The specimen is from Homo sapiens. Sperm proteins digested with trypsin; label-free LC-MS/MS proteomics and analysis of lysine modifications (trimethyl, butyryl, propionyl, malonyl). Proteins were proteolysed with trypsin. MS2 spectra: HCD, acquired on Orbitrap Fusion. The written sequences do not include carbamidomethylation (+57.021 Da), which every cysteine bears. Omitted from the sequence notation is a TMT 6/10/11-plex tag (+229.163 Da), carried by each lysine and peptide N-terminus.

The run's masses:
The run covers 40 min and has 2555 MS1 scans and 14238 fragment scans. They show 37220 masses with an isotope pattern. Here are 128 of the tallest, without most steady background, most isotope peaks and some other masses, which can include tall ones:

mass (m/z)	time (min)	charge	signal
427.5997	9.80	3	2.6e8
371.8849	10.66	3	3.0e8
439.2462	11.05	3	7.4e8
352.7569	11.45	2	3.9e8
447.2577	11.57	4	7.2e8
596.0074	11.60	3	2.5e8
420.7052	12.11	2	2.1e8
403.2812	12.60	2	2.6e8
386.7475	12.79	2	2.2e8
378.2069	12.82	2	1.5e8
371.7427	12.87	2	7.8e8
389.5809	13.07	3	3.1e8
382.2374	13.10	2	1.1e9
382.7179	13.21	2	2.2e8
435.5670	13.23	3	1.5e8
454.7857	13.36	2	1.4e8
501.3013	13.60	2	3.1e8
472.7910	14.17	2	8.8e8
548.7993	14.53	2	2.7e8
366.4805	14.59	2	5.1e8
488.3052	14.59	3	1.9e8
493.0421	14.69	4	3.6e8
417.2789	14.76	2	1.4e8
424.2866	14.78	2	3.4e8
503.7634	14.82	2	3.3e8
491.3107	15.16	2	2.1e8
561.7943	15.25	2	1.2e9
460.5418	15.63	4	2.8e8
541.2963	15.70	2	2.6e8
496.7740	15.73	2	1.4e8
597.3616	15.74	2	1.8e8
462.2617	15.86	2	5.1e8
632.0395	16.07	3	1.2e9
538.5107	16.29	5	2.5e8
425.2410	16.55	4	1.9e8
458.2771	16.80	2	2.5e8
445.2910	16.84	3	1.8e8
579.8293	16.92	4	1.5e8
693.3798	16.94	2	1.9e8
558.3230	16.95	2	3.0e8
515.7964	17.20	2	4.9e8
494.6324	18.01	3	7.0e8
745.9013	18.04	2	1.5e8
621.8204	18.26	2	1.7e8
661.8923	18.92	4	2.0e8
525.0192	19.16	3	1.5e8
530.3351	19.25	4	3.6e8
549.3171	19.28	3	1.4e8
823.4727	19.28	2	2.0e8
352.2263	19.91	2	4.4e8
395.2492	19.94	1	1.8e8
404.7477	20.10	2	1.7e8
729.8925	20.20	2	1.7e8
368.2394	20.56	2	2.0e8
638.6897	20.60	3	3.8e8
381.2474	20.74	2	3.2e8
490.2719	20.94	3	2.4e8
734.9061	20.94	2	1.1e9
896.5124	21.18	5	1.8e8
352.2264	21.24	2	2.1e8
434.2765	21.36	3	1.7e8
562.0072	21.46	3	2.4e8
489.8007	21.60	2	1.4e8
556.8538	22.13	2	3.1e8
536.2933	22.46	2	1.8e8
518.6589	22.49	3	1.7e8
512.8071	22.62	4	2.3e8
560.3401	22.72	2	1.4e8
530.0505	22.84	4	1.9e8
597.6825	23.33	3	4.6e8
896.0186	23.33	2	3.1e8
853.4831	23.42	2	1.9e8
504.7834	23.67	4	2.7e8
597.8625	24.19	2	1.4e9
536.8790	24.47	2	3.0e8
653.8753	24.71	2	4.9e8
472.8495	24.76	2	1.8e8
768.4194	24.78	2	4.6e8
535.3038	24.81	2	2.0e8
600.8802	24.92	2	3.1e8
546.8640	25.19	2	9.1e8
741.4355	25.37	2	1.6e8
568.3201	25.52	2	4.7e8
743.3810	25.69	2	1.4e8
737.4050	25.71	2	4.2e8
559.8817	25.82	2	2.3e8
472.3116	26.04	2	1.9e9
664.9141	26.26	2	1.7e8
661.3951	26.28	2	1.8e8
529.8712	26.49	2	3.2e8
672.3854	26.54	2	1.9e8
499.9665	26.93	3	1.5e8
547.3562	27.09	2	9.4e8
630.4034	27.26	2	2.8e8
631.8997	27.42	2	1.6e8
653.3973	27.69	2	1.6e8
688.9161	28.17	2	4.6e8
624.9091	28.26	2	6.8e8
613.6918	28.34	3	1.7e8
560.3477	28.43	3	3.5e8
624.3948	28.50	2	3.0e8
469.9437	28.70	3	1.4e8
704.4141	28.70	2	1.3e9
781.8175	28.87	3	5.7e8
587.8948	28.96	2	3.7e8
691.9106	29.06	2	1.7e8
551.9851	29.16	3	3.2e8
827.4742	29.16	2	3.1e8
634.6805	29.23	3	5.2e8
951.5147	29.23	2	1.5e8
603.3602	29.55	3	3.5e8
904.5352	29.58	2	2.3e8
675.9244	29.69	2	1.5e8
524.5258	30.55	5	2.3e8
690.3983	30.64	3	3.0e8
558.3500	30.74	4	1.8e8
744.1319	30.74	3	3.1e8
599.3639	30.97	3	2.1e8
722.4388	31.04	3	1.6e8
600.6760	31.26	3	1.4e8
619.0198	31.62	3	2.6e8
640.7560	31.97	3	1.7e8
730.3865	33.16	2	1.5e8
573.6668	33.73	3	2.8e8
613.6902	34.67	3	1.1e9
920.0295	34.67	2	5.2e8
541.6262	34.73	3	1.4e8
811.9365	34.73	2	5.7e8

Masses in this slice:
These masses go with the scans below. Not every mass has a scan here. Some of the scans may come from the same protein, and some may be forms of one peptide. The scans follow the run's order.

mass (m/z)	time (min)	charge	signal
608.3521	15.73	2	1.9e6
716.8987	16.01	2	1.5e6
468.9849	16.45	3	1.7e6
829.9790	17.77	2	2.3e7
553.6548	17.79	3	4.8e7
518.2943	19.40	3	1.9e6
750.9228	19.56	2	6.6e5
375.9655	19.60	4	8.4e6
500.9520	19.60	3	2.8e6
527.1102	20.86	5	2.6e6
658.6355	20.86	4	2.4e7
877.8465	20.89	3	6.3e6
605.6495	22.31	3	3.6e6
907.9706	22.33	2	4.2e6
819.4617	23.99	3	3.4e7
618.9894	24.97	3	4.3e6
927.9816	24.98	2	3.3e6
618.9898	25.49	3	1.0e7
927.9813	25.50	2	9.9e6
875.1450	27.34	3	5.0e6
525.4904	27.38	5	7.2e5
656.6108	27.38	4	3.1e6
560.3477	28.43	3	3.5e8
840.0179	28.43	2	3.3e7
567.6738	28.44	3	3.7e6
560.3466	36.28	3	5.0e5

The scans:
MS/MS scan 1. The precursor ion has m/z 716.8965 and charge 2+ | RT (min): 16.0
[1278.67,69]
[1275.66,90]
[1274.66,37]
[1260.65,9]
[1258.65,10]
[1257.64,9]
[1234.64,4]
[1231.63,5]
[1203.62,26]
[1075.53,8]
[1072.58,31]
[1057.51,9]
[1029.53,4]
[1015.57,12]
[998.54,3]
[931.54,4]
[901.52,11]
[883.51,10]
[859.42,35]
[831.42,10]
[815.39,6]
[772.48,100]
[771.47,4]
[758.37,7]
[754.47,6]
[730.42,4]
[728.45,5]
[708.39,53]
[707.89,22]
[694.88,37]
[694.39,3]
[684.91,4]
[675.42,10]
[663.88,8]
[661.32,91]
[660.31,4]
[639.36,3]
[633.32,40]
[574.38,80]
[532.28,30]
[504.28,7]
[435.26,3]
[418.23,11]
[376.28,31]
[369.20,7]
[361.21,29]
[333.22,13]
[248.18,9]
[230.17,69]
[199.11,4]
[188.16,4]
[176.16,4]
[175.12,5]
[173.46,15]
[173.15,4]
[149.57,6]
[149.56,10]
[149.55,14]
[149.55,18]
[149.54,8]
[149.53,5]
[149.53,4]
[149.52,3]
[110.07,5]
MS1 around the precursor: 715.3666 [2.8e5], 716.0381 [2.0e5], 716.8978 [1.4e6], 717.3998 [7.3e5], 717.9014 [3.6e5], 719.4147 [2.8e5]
Putative IDs:
- MGNEPTPTK (very strong)
Peak annotations: 772.48 = y5 | 661.32 = b4 | 574.38 = y3 | 230.17 = intact tag | 708.39 = prec-NH3++ | 633.32 = a4 | 859.42 = b6 | 376.28 = y1 | 1072.58 = y8 | 532.28 = b3 | 361.21 = b1 | 707.89 = prec-H2O++ | 333.22 = a1 | 1015.57 = y7 | 901.52 = y6 | 418.23 = b2 | 831.42 = a6 | 675.42 = y4 | 883.51 = y6-H2O | 1057.51 = b8 | 758.37 = b5 | 504.28 = a3 | 754.47 = y5-H2O | 1029.53 = a8 | 199.11 = int. PT | 998.54 = y7-NH3

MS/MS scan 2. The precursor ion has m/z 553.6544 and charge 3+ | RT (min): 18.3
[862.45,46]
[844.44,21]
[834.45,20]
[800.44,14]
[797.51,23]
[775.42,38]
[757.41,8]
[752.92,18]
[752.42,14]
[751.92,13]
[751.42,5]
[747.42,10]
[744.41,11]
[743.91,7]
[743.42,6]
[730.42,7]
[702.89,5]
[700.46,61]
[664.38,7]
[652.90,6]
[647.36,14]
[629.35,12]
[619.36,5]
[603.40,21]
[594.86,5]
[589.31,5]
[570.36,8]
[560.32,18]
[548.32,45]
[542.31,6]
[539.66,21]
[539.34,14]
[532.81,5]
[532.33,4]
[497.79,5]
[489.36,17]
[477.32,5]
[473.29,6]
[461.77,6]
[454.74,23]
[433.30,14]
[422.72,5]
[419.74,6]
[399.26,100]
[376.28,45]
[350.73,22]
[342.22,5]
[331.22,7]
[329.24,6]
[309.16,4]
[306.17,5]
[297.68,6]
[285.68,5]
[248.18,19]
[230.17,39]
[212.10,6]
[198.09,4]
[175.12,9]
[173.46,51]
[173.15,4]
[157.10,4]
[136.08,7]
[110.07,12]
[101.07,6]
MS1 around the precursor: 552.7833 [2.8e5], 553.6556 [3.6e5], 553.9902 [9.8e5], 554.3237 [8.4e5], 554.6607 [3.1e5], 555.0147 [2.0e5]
Putative IDs:
- VSGSSQSPPNLK (very strong)
Peak annotations: 399.26 = y5++ | 700.46 = y4 | 862.45 = b7 | 376.28 = y1 | 230.17 = intact tag | 775.42 = b6 | 797.51 = y5 | 350.73 = y4++ | 844.44 = b7-H2O | 603.40 = y3 | 834.45 = a7 | 560.32 = b4 | 489.36 = y2 | 647.36 = b5 | 629.35 = b5-H2O | 747.42 = a6 | 757.41 = b6-H2O | 101.07 = imm. Q | 542.31 = b4-H2O | 329.24 = b1 | 473.29 = b3 | 212.10 = int. PN | 342.22 = y4-NH3++ | 619.36 = a5 | 309.16 = int. PPN

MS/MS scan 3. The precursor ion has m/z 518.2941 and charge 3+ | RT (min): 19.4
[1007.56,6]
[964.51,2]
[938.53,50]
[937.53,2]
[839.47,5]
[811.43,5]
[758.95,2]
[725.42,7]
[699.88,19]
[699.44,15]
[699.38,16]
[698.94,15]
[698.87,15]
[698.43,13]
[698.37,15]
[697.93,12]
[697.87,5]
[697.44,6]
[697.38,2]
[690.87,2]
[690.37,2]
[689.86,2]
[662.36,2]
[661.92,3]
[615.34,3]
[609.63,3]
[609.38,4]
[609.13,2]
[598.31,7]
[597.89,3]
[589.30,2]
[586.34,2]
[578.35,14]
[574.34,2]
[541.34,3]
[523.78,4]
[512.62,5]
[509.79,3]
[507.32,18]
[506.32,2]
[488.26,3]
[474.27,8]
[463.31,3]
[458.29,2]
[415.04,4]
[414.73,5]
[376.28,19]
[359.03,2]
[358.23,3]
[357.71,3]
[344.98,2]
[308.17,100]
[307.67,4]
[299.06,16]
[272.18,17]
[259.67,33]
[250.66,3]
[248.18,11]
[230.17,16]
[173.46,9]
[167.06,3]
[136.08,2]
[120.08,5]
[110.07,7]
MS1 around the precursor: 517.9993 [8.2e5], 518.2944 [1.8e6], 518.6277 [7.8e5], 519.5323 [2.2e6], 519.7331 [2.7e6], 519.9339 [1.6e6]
Putative IDs:
- NRN(+0.98)VNFAMK (strong)
Peak annotations: 308.17 = b3++ | 938.53 = y6 | 376.28 = y1 | 507.32 = y2 | 230.17 = intact tag | 578.35 = y3 | 598.31 = b3-NH3 | 725.42 = y4 | 811.43 = b5-NH3 | 839.47 = y5 | 120.08 = imm. F | 512.62 = prec-NH3+++ | 414.73 = b5++ | 523.78 = b7++ | 615.34 = b3 | 357.71 = b4++ | 488.26 = b6++ | 250.66 = b2++ | 697.38 = b4-NH3 | 589.30 = b8++

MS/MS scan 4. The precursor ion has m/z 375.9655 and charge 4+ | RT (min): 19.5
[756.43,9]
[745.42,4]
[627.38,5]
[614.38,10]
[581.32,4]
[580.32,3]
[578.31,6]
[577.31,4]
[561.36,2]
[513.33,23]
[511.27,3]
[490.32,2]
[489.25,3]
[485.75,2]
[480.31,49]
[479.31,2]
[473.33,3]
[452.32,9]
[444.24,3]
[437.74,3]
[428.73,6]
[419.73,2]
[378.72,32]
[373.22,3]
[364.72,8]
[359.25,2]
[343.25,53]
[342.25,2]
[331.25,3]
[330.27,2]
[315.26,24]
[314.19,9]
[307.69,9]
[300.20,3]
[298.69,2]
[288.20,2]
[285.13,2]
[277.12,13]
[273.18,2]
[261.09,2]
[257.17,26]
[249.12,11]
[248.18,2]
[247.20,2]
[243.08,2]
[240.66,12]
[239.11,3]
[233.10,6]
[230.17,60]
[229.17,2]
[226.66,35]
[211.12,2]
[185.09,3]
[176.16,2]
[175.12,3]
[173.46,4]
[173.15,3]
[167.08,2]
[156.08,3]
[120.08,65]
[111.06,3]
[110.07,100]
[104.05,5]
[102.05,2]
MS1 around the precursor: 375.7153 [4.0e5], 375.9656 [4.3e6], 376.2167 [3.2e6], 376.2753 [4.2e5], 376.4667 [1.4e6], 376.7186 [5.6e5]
Putative IDs:
- LHFEMTHK (very strong)
Peak annotations: 110.07 = imm. H | 120.08 = imm. F | 230.17 = intact tag | 343.25 = b1 | 480.31 = b2 | 378.72 = b4++ | 257.17 = y2++ | 315.26 = a1 | 513.33 = y2 | 277.12 = int. FE | 240.66 = b2++ | 249.12 = int. FE-CO | 614.38 = y3 | 452.32 = a2 | 756.43 = b4 | 314.19 = b3++ | 307.69 = y3++ | 428.73 = y5-H2O++ | 233.10 = int. MT | 627.38 = b3 | 104.05 = imm. M | 745.42 = y4 | 373.22 = y4++ | 444.24 = b5++ | 239.11 = int. TH | 437.74 = y5++ | 511.27 = y6++ | 211.12 = int. TH-CO | 102.05 = imm. E | 485.75 = b6-H2O++ | 298.69 = y3-H2O++ | 359.25 = y1-NH3 | 261.09 = int. EM | 243.08 = int. EM-H2O | 285.13 = int. HF

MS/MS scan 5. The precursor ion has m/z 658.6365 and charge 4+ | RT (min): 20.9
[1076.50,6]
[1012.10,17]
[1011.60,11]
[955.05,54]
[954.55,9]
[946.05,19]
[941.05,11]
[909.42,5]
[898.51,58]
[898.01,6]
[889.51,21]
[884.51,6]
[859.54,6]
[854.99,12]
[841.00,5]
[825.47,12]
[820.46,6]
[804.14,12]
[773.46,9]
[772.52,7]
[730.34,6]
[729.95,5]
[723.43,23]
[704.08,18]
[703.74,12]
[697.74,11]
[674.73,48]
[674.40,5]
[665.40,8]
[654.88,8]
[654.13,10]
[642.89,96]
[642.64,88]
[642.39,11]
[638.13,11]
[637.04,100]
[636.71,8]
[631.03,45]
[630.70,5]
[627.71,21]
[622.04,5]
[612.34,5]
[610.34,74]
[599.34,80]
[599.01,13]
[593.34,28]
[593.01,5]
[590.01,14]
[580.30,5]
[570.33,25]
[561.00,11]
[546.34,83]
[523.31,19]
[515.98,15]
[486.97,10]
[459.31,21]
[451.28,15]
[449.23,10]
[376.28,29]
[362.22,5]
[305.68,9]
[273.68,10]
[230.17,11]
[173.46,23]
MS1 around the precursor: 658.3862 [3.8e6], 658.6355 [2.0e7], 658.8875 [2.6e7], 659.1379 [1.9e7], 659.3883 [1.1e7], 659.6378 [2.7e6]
Putative IDs:
- KAQDKAESYSLISM(+15.99)K (very strong)
Peak annotations: 637.04 = b11+++ | 642.89 = prec-CH4SO++++ isotope | 642.64 = prec-CH4SO++++ | 546.34 = y3-CH4SO | 599.34 = b10+++ | 610.34 = y3 | 898.51 = b10++ | 955.05 = b11++ | 674.73 = b12+++ | 376.28 = y1 | 570.33 = b9+++ | 723.43 = y4 | 889.51 = b10-H2O++ | 459.31 = y2-CH4SO | 523.31 = y2 | 946.05 = b11-H2O++ | 704.08 = b13+++ isotope | 1012.10 = b12++ isotope | 515.98 = b8+++ | 451.28 = b4++ | 703.74 = b13+++ | 854.99 = b9++ | 1011.60 = b12++ | 230.17 = intact tag | 654.13 = prec-H2O++++ | 273.68 = y3-CH4SO++ | 486.97 = b7+++ | 773.46 = b8++ | 305.68 = y3++ | 772.52 = y5-CH4SO | 859.54 = y6-CH4SO | 362.22 = y4++ | 729.95 = b7++

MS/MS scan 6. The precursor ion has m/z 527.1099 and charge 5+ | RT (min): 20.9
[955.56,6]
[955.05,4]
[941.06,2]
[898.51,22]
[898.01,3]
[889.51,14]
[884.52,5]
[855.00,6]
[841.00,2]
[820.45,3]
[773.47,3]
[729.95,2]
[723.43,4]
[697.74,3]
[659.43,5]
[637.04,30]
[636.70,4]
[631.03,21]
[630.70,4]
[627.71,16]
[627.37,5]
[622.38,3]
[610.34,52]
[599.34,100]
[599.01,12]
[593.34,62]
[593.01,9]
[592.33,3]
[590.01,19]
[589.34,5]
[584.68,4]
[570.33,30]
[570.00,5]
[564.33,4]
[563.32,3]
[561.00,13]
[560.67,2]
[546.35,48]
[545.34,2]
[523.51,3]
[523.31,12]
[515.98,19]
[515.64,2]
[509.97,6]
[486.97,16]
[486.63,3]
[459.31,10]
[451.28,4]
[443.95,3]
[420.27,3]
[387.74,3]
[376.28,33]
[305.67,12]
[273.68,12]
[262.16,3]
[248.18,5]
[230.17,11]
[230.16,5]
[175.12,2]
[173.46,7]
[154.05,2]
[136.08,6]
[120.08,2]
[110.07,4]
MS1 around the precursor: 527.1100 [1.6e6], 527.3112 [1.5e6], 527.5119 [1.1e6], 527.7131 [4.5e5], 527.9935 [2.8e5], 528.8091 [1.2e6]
The same neutral mass as scan 5, at another charge and at about the same time. Recurring here: that scan's b10+++, b11++, b11+++, y1, y2, y3, y3++ and y4.
Putative IDs:
- KAQDKAESYSLISM(+15.99)K (very strong)
Peak annotations: 599.34 = b10+++ | 610.34 = y3 | 546.35 = y3-CH4SO | 376.28 = y1 | 570.33 = b9+++ | 637.04 = b11+++ | 898.51 = b10++ | 515.98 = b8+++ | 486.97 = b7+++ | 889.51 = b10-H2O++ | 305.67 = y3++ | 523.31 = y2 | 273.68 = y3-CH4SO++ | 230.17 = intact tag | 459.31 = y2-CH4SO | 955.56 = b11++ isotope | 136.08 = imm. Y | 855.00 = b9++ | 659.43 = y4-CH4SO | 230.16 = y2-CH4SO++ | 884.52 = b4-NH3 | 723.43 = y4 | 955.05 = b11++ | 451.28 = b4++ | 262.16 = y2++ | 420.27 = b5+++ | 592.33 = y3-H2O | 443.95 = b6+++ | 523.51 = prec-H2O^5 | 773.47 = b8++ | 729.95 = b7++

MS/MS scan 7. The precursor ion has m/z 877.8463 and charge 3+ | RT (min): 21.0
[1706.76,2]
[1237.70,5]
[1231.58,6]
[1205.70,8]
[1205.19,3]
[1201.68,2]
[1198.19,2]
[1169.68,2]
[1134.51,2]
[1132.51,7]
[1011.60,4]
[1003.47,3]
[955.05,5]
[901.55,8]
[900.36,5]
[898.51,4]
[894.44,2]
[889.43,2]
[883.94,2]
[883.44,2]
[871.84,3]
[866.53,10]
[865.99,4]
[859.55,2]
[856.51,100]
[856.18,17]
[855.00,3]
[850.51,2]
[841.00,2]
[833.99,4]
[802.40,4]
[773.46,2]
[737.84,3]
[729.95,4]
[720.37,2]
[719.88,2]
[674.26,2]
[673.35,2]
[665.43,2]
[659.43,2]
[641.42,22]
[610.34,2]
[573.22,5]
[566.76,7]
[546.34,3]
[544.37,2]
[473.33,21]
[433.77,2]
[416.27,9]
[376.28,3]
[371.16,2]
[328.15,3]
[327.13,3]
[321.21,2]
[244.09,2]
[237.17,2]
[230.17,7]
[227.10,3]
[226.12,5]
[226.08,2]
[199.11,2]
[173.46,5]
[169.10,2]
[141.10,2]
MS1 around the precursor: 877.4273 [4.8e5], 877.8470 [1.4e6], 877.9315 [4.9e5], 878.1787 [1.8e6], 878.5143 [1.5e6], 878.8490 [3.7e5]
Same neutral mass as scan 5, in a different charge state and at about the same time. Recurring here: scan 5's b7++, b8++, b9++, b10++, b11++, b12++, y1 and y3.
Putative IDs:
- KAQDKAESYSLISM(+15.99)K (strong)
Peak annotations: 856.51 = prec-CH4SO+++ | 901.55 = b4 | 230.17 = intact tag | 955.05 = b11++ | 833.99 = y11-CH4SO++ | 1011.60 = b12++ | 729.95 = b7++ | 865.99 = y11++ | 898.51 = b10++ | 376.28 = y1 | 546.34 = y3-CH4SO | 855.00 = b9++ | 871.84 = prec-H2O+++ | 665.43 = b6++ | 773.46 = b8++ | 610.34 = y3 | 859.55 = y6-CH4SO | 659.43 = y4-CH4SO

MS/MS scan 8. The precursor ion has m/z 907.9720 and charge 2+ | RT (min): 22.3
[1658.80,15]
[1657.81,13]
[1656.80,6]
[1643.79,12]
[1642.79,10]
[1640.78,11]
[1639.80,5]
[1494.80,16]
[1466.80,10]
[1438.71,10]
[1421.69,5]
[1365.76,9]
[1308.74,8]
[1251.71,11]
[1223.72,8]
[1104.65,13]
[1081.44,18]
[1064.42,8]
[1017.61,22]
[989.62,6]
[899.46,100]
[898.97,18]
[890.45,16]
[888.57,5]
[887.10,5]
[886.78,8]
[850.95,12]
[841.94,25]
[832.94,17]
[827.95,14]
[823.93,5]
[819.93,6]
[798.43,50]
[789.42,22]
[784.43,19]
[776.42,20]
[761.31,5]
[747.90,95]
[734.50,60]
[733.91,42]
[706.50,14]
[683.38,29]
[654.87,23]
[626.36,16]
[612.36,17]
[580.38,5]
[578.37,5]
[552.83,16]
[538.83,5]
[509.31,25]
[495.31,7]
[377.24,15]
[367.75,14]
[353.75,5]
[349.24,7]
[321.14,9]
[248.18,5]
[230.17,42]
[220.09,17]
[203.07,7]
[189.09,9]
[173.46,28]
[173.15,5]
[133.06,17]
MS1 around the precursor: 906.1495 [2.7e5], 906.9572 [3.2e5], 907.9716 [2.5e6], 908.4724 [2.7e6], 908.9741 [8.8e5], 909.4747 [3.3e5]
Putative IDs:
- FKPGESFGGETSN (very strong)
Peak annotations: 899.46 = prec-NH3++ | 747.90 = b10++ | 734.50 = b2 | 798.43 = b11++ | 230.17 = intact tag | 683.38 = b9++ | 841.94 = b12++ | 654.87 = b8++ | 1017.61 = b5 | 789.42 = b11-H2O++ | 898.97 = prec-H2O++ | 1081.44 = y11 | 832.94 = b12-H2O++ | 220.09 = y2 | 133.06 = y1 | 1494.80 = b10 | 552.83 = b6++ | 626.36 = b7++ | 377.24 = b1 | 706.50 = a2 | 1104.65 = b6 | 1251.71 = b7 | 1438.71 = y12 | 1466.80 = a10 | 1365.76 = b9 | 189.09 = int. TS | 321.14 = y3 | 1308.74 = b8 | 1223.72 = a7 | 1064.42 = y11-NH3 | 349.24 = a1 | 203.07 = y2-NH3 | 989.62 = a5 | 1421.69 = y12-NH3 | 888.57 = b4

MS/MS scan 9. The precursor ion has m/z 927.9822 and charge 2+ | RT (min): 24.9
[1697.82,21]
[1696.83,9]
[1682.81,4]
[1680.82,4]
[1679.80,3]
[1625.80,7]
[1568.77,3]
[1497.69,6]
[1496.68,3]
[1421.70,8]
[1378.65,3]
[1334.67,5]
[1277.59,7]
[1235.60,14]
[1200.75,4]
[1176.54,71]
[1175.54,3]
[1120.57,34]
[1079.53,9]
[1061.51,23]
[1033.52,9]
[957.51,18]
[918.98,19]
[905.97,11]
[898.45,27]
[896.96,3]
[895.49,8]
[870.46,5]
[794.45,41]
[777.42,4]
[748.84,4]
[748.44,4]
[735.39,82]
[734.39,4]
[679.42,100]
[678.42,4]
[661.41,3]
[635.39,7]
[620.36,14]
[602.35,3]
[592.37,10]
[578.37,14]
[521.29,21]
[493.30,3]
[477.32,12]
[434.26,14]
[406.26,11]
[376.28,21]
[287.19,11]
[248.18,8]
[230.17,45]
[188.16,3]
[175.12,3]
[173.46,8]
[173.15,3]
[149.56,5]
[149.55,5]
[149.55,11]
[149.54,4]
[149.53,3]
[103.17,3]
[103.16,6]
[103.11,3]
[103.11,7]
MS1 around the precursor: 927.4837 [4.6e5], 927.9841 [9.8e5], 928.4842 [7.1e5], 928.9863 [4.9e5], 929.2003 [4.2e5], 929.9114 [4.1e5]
Putative IDs:
- GFSVDYYN(+0.98)TTTK (very strong)
Peak annotations: 679.42 = y4 | 735.39 = b5 | 1176.54 = b8 | 230.17 = intact tag | 794.45 = y5 | 1120.57 = y7 | 898.45 = b6 | 1061.51 = b7 | 521.29 = b3 | 376.28 = y1 | 918.98 = prec-H2O++ | 957.51 = y6 | 1235.60 = y8 | 620.36 = b4 | 434.26 = b2 | 578.37 = y3 | 477.32 = y2 | 406.26 = a2 | 287.19 = b1 | 592.37 = a4 | 1033.52 = a7 | 1421.70 = y10 | 1277.59 = b9 | 1334.67 = y9 | 870.46 = a6 | 777.42 = y5-NH3 | 602.35 = b4-H2O | 493.30 = a3 | 1568.77 = y11 | 661.41 = y4-H2O

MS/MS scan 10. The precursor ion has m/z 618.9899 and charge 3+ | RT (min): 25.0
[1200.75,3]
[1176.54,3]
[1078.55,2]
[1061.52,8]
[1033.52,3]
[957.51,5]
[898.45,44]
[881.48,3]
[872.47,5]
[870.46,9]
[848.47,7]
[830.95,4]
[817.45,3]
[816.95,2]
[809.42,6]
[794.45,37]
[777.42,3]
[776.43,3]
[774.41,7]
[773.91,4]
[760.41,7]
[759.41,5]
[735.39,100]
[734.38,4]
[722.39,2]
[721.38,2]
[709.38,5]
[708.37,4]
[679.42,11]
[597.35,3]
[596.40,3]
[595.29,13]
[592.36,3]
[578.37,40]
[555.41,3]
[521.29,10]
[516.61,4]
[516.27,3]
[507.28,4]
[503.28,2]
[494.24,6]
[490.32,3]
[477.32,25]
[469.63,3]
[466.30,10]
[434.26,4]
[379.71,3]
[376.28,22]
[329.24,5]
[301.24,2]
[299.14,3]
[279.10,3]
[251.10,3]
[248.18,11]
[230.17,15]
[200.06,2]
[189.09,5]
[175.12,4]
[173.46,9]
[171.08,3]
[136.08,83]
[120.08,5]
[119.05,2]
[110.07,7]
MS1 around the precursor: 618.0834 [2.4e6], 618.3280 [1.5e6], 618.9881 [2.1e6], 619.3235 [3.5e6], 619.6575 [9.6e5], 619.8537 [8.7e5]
The same neutral mass as scan 9, in a different charge state and at about the same time. Shared peaks include scan 9's b7, b8, y1, y2, y3, y4, y5 and y6.
Putative IDs:
- GFSVDYYN(+0.98)TTTK (very strong)
Peak annotations: 735.39 = b5 | 136.08 = imm. Y | 898.45 = b6 | 578.37 = y3 | 794.45 = y5 | 477.32 = y2 | 376.28 = y1 | 230.17 = intact tag | 679.42 = y4 | 521.29 = b3 | 870.46 = a6 | 1061.52 = b7 | 957.51 = y6 | 120.08 = imm. F | 434.26 = b2 | 1033.52 = a7 | 776.43 = y5-H2O | 279.10 = int. DY | 777.42 = y5-NH3 | 251.10 = int. DY-CO | 1176.54 = b8 | 503.28 = b3-H2O

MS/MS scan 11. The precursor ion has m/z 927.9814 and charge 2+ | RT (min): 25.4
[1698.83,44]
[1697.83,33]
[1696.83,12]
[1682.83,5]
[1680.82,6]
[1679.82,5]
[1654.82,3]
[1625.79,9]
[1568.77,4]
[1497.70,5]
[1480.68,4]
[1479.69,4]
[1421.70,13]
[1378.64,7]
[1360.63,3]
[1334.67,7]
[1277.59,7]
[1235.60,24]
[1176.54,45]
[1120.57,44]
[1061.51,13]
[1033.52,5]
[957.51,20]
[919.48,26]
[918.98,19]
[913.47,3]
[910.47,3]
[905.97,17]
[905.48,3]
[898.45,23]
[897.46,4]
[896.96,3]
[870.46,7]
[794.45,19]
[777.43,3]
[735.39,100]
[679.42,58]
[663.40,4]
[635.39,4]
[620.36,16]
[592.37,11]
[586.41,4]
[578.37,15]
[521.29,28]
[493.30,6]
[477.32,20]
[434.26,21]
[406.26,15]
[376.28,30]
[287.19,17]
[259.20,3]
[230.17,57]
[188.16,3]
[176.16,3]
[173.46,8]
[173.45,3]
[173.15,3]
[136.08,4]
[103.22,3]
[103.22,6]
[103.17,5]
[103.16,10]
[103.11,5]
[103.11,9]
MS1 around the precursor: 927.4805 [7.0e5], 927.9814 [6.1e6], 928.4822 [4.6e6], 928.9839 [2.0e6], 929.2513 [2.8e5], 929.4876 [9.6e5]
The same neutral mass as scan 10, in a different charge state and at about the same time. The peaks in common include scan 10's b7, b8, y1, y2, y3, y4, y5 and y6.
Putative IDs:
- GFSVDYYN(+0.98)TTTK (very strong)
Peak annotations: 735.39 = b5 | 679.42 = y4 | 230.17 = intact tag | 1176.54 = b8 | 1120.57 = y7 | 376.28 = y1 | 521.29 = b3 | 919.48 = prec-H2O++ isotope | 1235.60 = y8 | 898.45 = b6 | 434.26 = b2 | 957.51 = y6 | 477.32 = y2 | 918.98 = prec-H2O++ | 794.45 = y5 | 287.19 = b1 | 620.36 = b4 | 406.26 = a2 | 578.37 = y3 | 1061.51 = b7 | 1421.70 = y10 | 592.37 = a4 | 1334.67 = y9 | 1277.59 = b9 | 870.46 = a6 | 1378.64 = b10 | 493.30 = a3 | 1033.52 = a7 | 1568.77 = y11 | 1480.68 = b11 isotope | 1479.69 = b11 | 136.08 = imm. Y | 259.20 = a1 | 1360.63 = b10-H2O

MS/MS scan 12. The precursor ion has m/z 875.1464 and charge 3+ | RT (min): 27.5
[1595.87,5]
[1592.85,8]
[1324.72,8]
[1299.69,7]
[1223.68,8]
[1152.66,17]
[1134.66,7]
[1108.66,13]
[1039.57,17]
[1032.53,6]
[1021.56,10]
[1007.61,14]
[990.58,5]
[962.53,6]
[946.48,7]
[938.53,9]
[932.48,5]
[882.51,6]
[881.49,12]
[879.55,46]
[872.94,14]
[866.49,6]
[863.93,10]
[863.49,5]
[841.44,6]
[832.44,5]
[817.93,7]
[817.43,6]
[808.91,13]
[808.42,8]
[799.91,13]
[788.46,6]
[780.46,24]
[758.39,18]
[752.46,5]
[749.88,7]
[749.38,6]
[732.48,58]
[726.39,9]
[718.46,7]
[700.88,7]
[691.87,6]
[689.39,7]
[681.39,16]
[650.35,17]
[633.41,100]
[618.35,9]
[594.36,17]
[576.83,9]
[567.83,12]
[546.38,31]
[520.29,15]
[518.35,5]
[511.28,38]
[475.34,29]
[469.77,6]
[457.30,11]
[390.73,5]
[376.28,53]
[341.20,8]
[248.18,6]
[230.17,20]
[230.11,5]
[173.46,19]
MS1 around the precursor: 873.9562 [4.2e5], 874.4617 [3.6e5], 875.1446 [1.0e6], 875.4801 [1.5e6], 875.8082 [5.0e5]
Putative IDs:
- NLHSVTGTLM(+15.99)TDTQFVSAVK (very strong)
Peak annotations: 633.41 = y4 | 732.48 = y5 | 376.28 = y1 | 879.55 = y6 | 511.28 = b8-H2O++ | 546.38 = y3 | 475.34 = y2 | 780.46 = b5 | 230.17 = intact tag | 758.39 = b12++ | 1039.57 = b8 | 1152.66 = b9 | 594.36 = b3 | 650.35 = b10++ | 681.39 = b4 | 520.29 = b8++ | 872.94 = b14++ | 1007.61 = y7 | 799.91 = b13-H2O++ | 808.91 = b13++ | 1108.66 = y8 | 881.49 = b6 | 567.83 = b9-H2O++ | 457.30 = b2 | 863.93 = b14-H2O++ | 1021.56 = b8-H2O | 938.53 = b7 | 576.83 = b9++ | 1223.68 = y9 | 1324.72 = y10 | 341.20 = b4++ | 749.88 = b12-NH3++ | 1134.66 = b9-H2O | 946.48 = b15++ | 1299.69 = b10 | 700.88 = b11++ | 691.87 = b11-H2O++ | 469.77 = b7++ | 749.38 = b12-H2O++ | 863.49 = b6-H2O | 990.58 = y7-NH3 | 230.11 = int. TQ | 390.73 = b5++ | 752.46 = a5

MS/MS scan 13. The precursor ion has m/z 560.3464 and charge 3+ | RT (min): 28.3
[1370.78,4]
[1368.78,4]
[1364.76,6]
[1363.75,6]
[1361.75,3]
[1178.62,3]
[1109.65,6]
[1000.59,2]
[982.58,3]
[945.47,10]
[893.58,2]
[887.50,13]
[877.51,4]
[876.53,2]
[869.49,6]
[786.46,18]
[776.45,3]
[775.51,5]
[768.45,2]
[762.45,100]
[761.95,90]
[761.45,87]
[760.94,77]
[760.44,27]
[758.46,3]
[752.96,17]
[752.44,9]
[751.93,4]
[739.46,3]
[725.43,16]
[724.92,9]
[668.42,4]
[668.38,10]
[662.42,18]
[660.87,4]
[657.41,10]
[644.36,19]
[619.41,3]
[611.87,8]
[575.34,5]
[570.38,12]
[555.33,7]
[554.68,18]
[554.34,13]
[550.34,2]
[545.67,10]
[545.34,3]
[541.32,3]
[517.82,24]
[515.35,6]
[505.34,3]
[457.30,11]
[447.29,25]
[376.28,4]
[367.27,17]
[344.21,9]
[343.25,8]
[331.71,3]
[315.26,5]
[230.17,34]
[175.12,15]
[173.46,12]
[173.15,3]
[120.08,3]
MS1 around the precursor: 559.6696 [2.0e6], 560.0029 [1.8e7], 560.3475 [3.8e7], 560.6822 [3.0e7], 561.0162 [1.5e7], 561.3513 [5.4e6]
Putative IDs:
- NLLSETIFKR (very strong)
Peak annotations: 230.17 = intact tag | 447.29 = y5++ | 786.46 = b5 | 662.42 = y3-NH3 | 554.68 = prec-NH3+++ | 752.96 = b9++ | 175.12 = y1 | 887.50 = b6 | 554.34 = prec-H2O+++ | 570.38 = b3 | 457.30 = b2 | 657.41 = b4 | 344.21 = b1 | 611.87 = y8++ | 555.33 = y7++ | 1109.65 = y7 | 515.35 = y2-NH3 | 869.49 = b6-H2O | 775.51 = y4-NH3 | 758.46 = a5 | 120.08 = imm. F | 331.71 = y3-NH3++ | 982.58 = b7-H2O | 768.45 = b5-H2O | 1000.59 = b7 | 893.58 = y5

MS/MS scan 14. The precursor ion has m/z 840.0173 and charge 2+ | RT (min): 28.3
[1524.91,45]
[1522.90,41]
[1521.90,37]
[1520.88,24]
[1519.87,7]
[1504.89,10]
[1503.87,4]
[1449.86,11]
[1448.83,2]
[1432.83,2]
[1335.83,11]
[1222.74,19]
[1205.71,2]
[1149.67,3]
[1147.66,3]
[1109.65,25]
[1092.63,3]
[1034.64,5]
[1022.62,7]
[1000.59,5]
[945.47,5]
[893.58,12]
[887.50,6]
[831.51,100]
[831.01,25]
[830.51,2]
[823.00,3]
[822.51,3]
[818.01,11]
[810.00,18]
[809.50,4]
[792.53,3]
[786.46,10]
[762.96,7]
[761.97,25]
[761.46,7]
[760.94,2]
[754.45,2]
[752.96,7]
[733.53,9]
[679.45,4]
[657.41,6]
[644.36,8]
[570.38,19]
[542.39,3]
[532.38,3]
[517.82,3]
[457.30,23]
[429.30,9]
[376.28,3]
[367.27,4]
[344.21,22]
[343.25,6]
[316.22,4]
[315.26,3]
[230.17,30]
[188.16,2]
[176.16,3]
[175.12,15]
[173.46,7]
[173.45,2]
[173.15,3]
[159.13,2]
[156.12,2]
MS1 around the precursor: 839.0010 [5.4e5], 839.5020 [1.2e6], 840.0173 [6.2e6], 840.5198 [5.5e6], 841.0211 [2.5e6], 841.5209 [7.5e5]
Same neutral mass as scan 13, at another charge and at about the same time. Recurring here: scan 13's b4, b5, b6, b7, b9++, y1, y5 and y7.
Putative IDs:
- NLLSETIFKR (very strong)
Peak annotations: 831.51 = prec-NH3++ | 230.17 = intact tag | 831.01 = prec-H2O++ | 1109.65 = y7 | 457.30 = b2 | 344.21 = b1 | 570.38 = b3 | 1222.74 = y8 | 175.12 = y1 | 893.58 = y5 | 1335.83 = y9 | 786.46 = b5 | 429.30 = a2 | 752.96 = b9++ | 1022.62 = y6 | 887.50 = b6 | 657.41 = b4 | 1000.59 = b7 | 679.45 = y3 | 316.22 = a1 | 1147.66 = b8 | 792.53 = y4 | 1092.63 = y7-NH3 | 532.38 = y2 | 542.39 = a3 | 1205.71 = y8-NH3

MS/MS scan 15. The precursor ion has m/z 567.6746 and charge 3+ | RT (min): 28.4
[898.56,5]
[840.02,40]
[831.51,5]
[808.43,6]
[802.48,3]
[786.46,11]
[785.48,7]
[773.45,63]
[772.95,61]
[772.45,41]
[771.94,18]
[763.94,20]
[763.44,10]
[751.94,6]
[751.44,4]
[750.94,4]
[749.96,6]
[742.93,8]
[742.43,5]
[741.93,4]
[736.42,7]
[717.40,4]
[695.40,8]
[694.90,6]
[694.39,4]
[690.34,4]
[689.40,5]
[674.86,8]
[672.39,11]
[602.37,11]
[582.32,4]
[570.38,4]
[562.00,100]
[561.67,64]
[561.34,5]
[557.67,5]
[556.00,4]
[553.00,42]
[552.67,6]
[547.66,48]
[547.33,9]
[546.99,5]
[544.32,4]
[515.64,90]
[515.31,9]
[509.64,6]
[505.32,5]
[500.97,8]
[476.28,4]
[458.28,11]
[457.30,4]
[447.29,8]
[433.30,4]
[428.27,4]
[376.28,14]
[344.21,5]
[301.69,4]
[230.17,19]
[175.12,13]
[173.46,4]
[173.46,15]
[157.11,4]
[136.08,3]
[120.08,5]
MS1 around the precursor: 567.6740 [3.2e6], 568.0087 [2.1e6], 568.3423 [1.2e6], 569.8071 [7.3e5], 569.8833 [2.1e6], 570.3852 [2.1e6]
Putative IDs: no peptide assigned

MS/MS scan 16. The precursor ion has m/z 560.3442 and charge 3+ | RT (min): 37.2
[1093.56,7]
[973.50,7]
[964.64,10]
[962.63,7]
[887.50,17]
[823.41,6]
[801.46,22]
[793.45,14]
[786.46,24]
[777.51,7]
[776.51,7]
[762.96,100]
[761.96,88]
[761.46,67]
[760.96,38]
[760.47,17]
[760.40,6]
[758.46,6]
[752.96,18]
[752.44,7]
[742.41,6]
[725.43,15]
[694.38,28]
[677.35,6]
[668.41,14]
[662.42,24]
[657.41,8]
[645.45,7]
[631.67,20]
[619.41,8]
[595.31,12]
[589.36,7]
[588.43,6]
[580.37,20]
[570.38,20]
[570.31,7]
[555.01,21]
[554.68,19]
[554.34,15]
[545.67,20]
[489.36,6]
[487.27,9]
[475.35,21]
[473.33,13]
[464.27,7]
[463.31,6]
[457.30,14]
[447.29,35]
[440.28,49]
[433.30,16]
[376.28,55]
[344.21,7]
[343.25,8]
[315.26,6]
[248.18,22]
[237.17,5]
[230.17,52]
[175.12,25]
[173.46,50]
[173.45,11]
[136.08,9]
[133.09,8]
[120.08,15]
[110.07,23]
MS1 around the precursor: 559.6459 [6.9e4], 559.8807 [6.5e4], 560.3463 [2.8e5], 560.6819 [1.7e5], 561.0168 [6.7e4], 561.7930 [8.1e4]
The same precursor as scan 13, but 9 min later. Recurring here: that scan's b2, b3, b4, b5, b6, b9++, y1 and y5++.
Putative IDs:
- NLLSETIFKR (strong)
Peak annotations: 230.17 = intact tag | 447.29 = y5++ | 175.12 = y1 | 786.46 = b5 | 662.42 = y3-NH3 | 555.01 = prec-NH3+++ isotope | 570.38 = b3 | 554.68 = prec-NH3+++ | 752.96 = b9++ | 887.50 = b6 | 120.08 = imm. F | 554.34 = prec-H2O+++ | 457.30 = b2 | 668.41 = y9++ | 657.41 = b4 | 344.21 = b1 | 758.46 = a5

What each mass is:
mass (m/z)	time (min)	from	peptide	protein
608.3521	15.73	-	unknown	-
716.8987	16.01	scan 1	MGNEPTPTK	AKAP3
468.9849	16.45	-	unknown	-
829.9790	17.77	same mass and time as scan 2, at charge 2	VSGSSQSPPNLK	AKAP3
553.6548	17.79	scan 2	VSGSSQSPPNLK	AKAP3
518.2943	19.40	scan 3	NRN(+0.98)VNFAMK	AKAP3
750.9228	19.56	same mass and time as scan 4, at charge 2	LHFEMTHK	AKAP3
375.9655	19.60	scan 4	LHFEMTHK	AKAP3
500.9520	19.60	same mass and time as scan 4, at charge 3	LHFEMTHK	AKAP3
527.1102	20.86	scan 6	KAQDKAESYSLISM(+15.99)K	AKAP3
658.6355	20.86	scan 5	KAQDKAESYSLISM(+15.99)K	AKAP3
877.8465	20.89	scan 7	KAQDKAESYSLISM(+15.99)K	AKAP3
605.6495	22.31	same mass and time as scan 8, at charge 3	FKPGESFGGETSN	AKAP3
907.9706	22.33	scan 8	FKPGESFGGETSN	AKAP3
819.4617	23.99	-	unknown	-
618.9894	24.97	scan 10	GFSVDYYN(+0.98)TTTK	AKAP3
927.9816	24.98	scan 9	GFSVDYYN(+0.98)TTTK	AKAP3
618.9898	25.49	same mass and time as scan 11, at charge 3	GFSVDYYN(+0.98)TTTK	AKAP3
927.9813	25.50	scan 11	GFSVDYYN(+0.98)TTTK	AKAP3
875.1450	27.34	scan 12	NLHSVTGTLM(+15.99)TDTQFVSAVK	AKAP3
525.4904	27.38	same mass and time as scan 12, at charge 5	NLHSVTGTLM(+15.99)TDTQFVSAVK	AKAP3
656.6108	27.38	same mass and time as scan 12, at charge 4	NLHSVTGTLM(+15.99)TDTQFVSAVK	AKAP3
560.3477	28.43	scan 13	NLLSETIFKR	AKAP3
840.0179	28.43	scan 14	NLLSETIFKR	AKAP3
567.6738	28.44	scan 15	unknown	-
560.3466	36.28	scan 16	NLLSETIFKR	AKAP3

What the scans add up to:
- Scans 1, 2, 3, 4, 5, 6, 7, 8, 9, 10, 11, 12, 13, 14 and 16: 9 peptides of A-kinase anchor protein 3 (AKAP3, O75969). These scans cover residues 61-73, 80-91, 97-104, 161-169, 202-213, 340-359, 396-410, 417-425 and 600-609 of its 853 residues.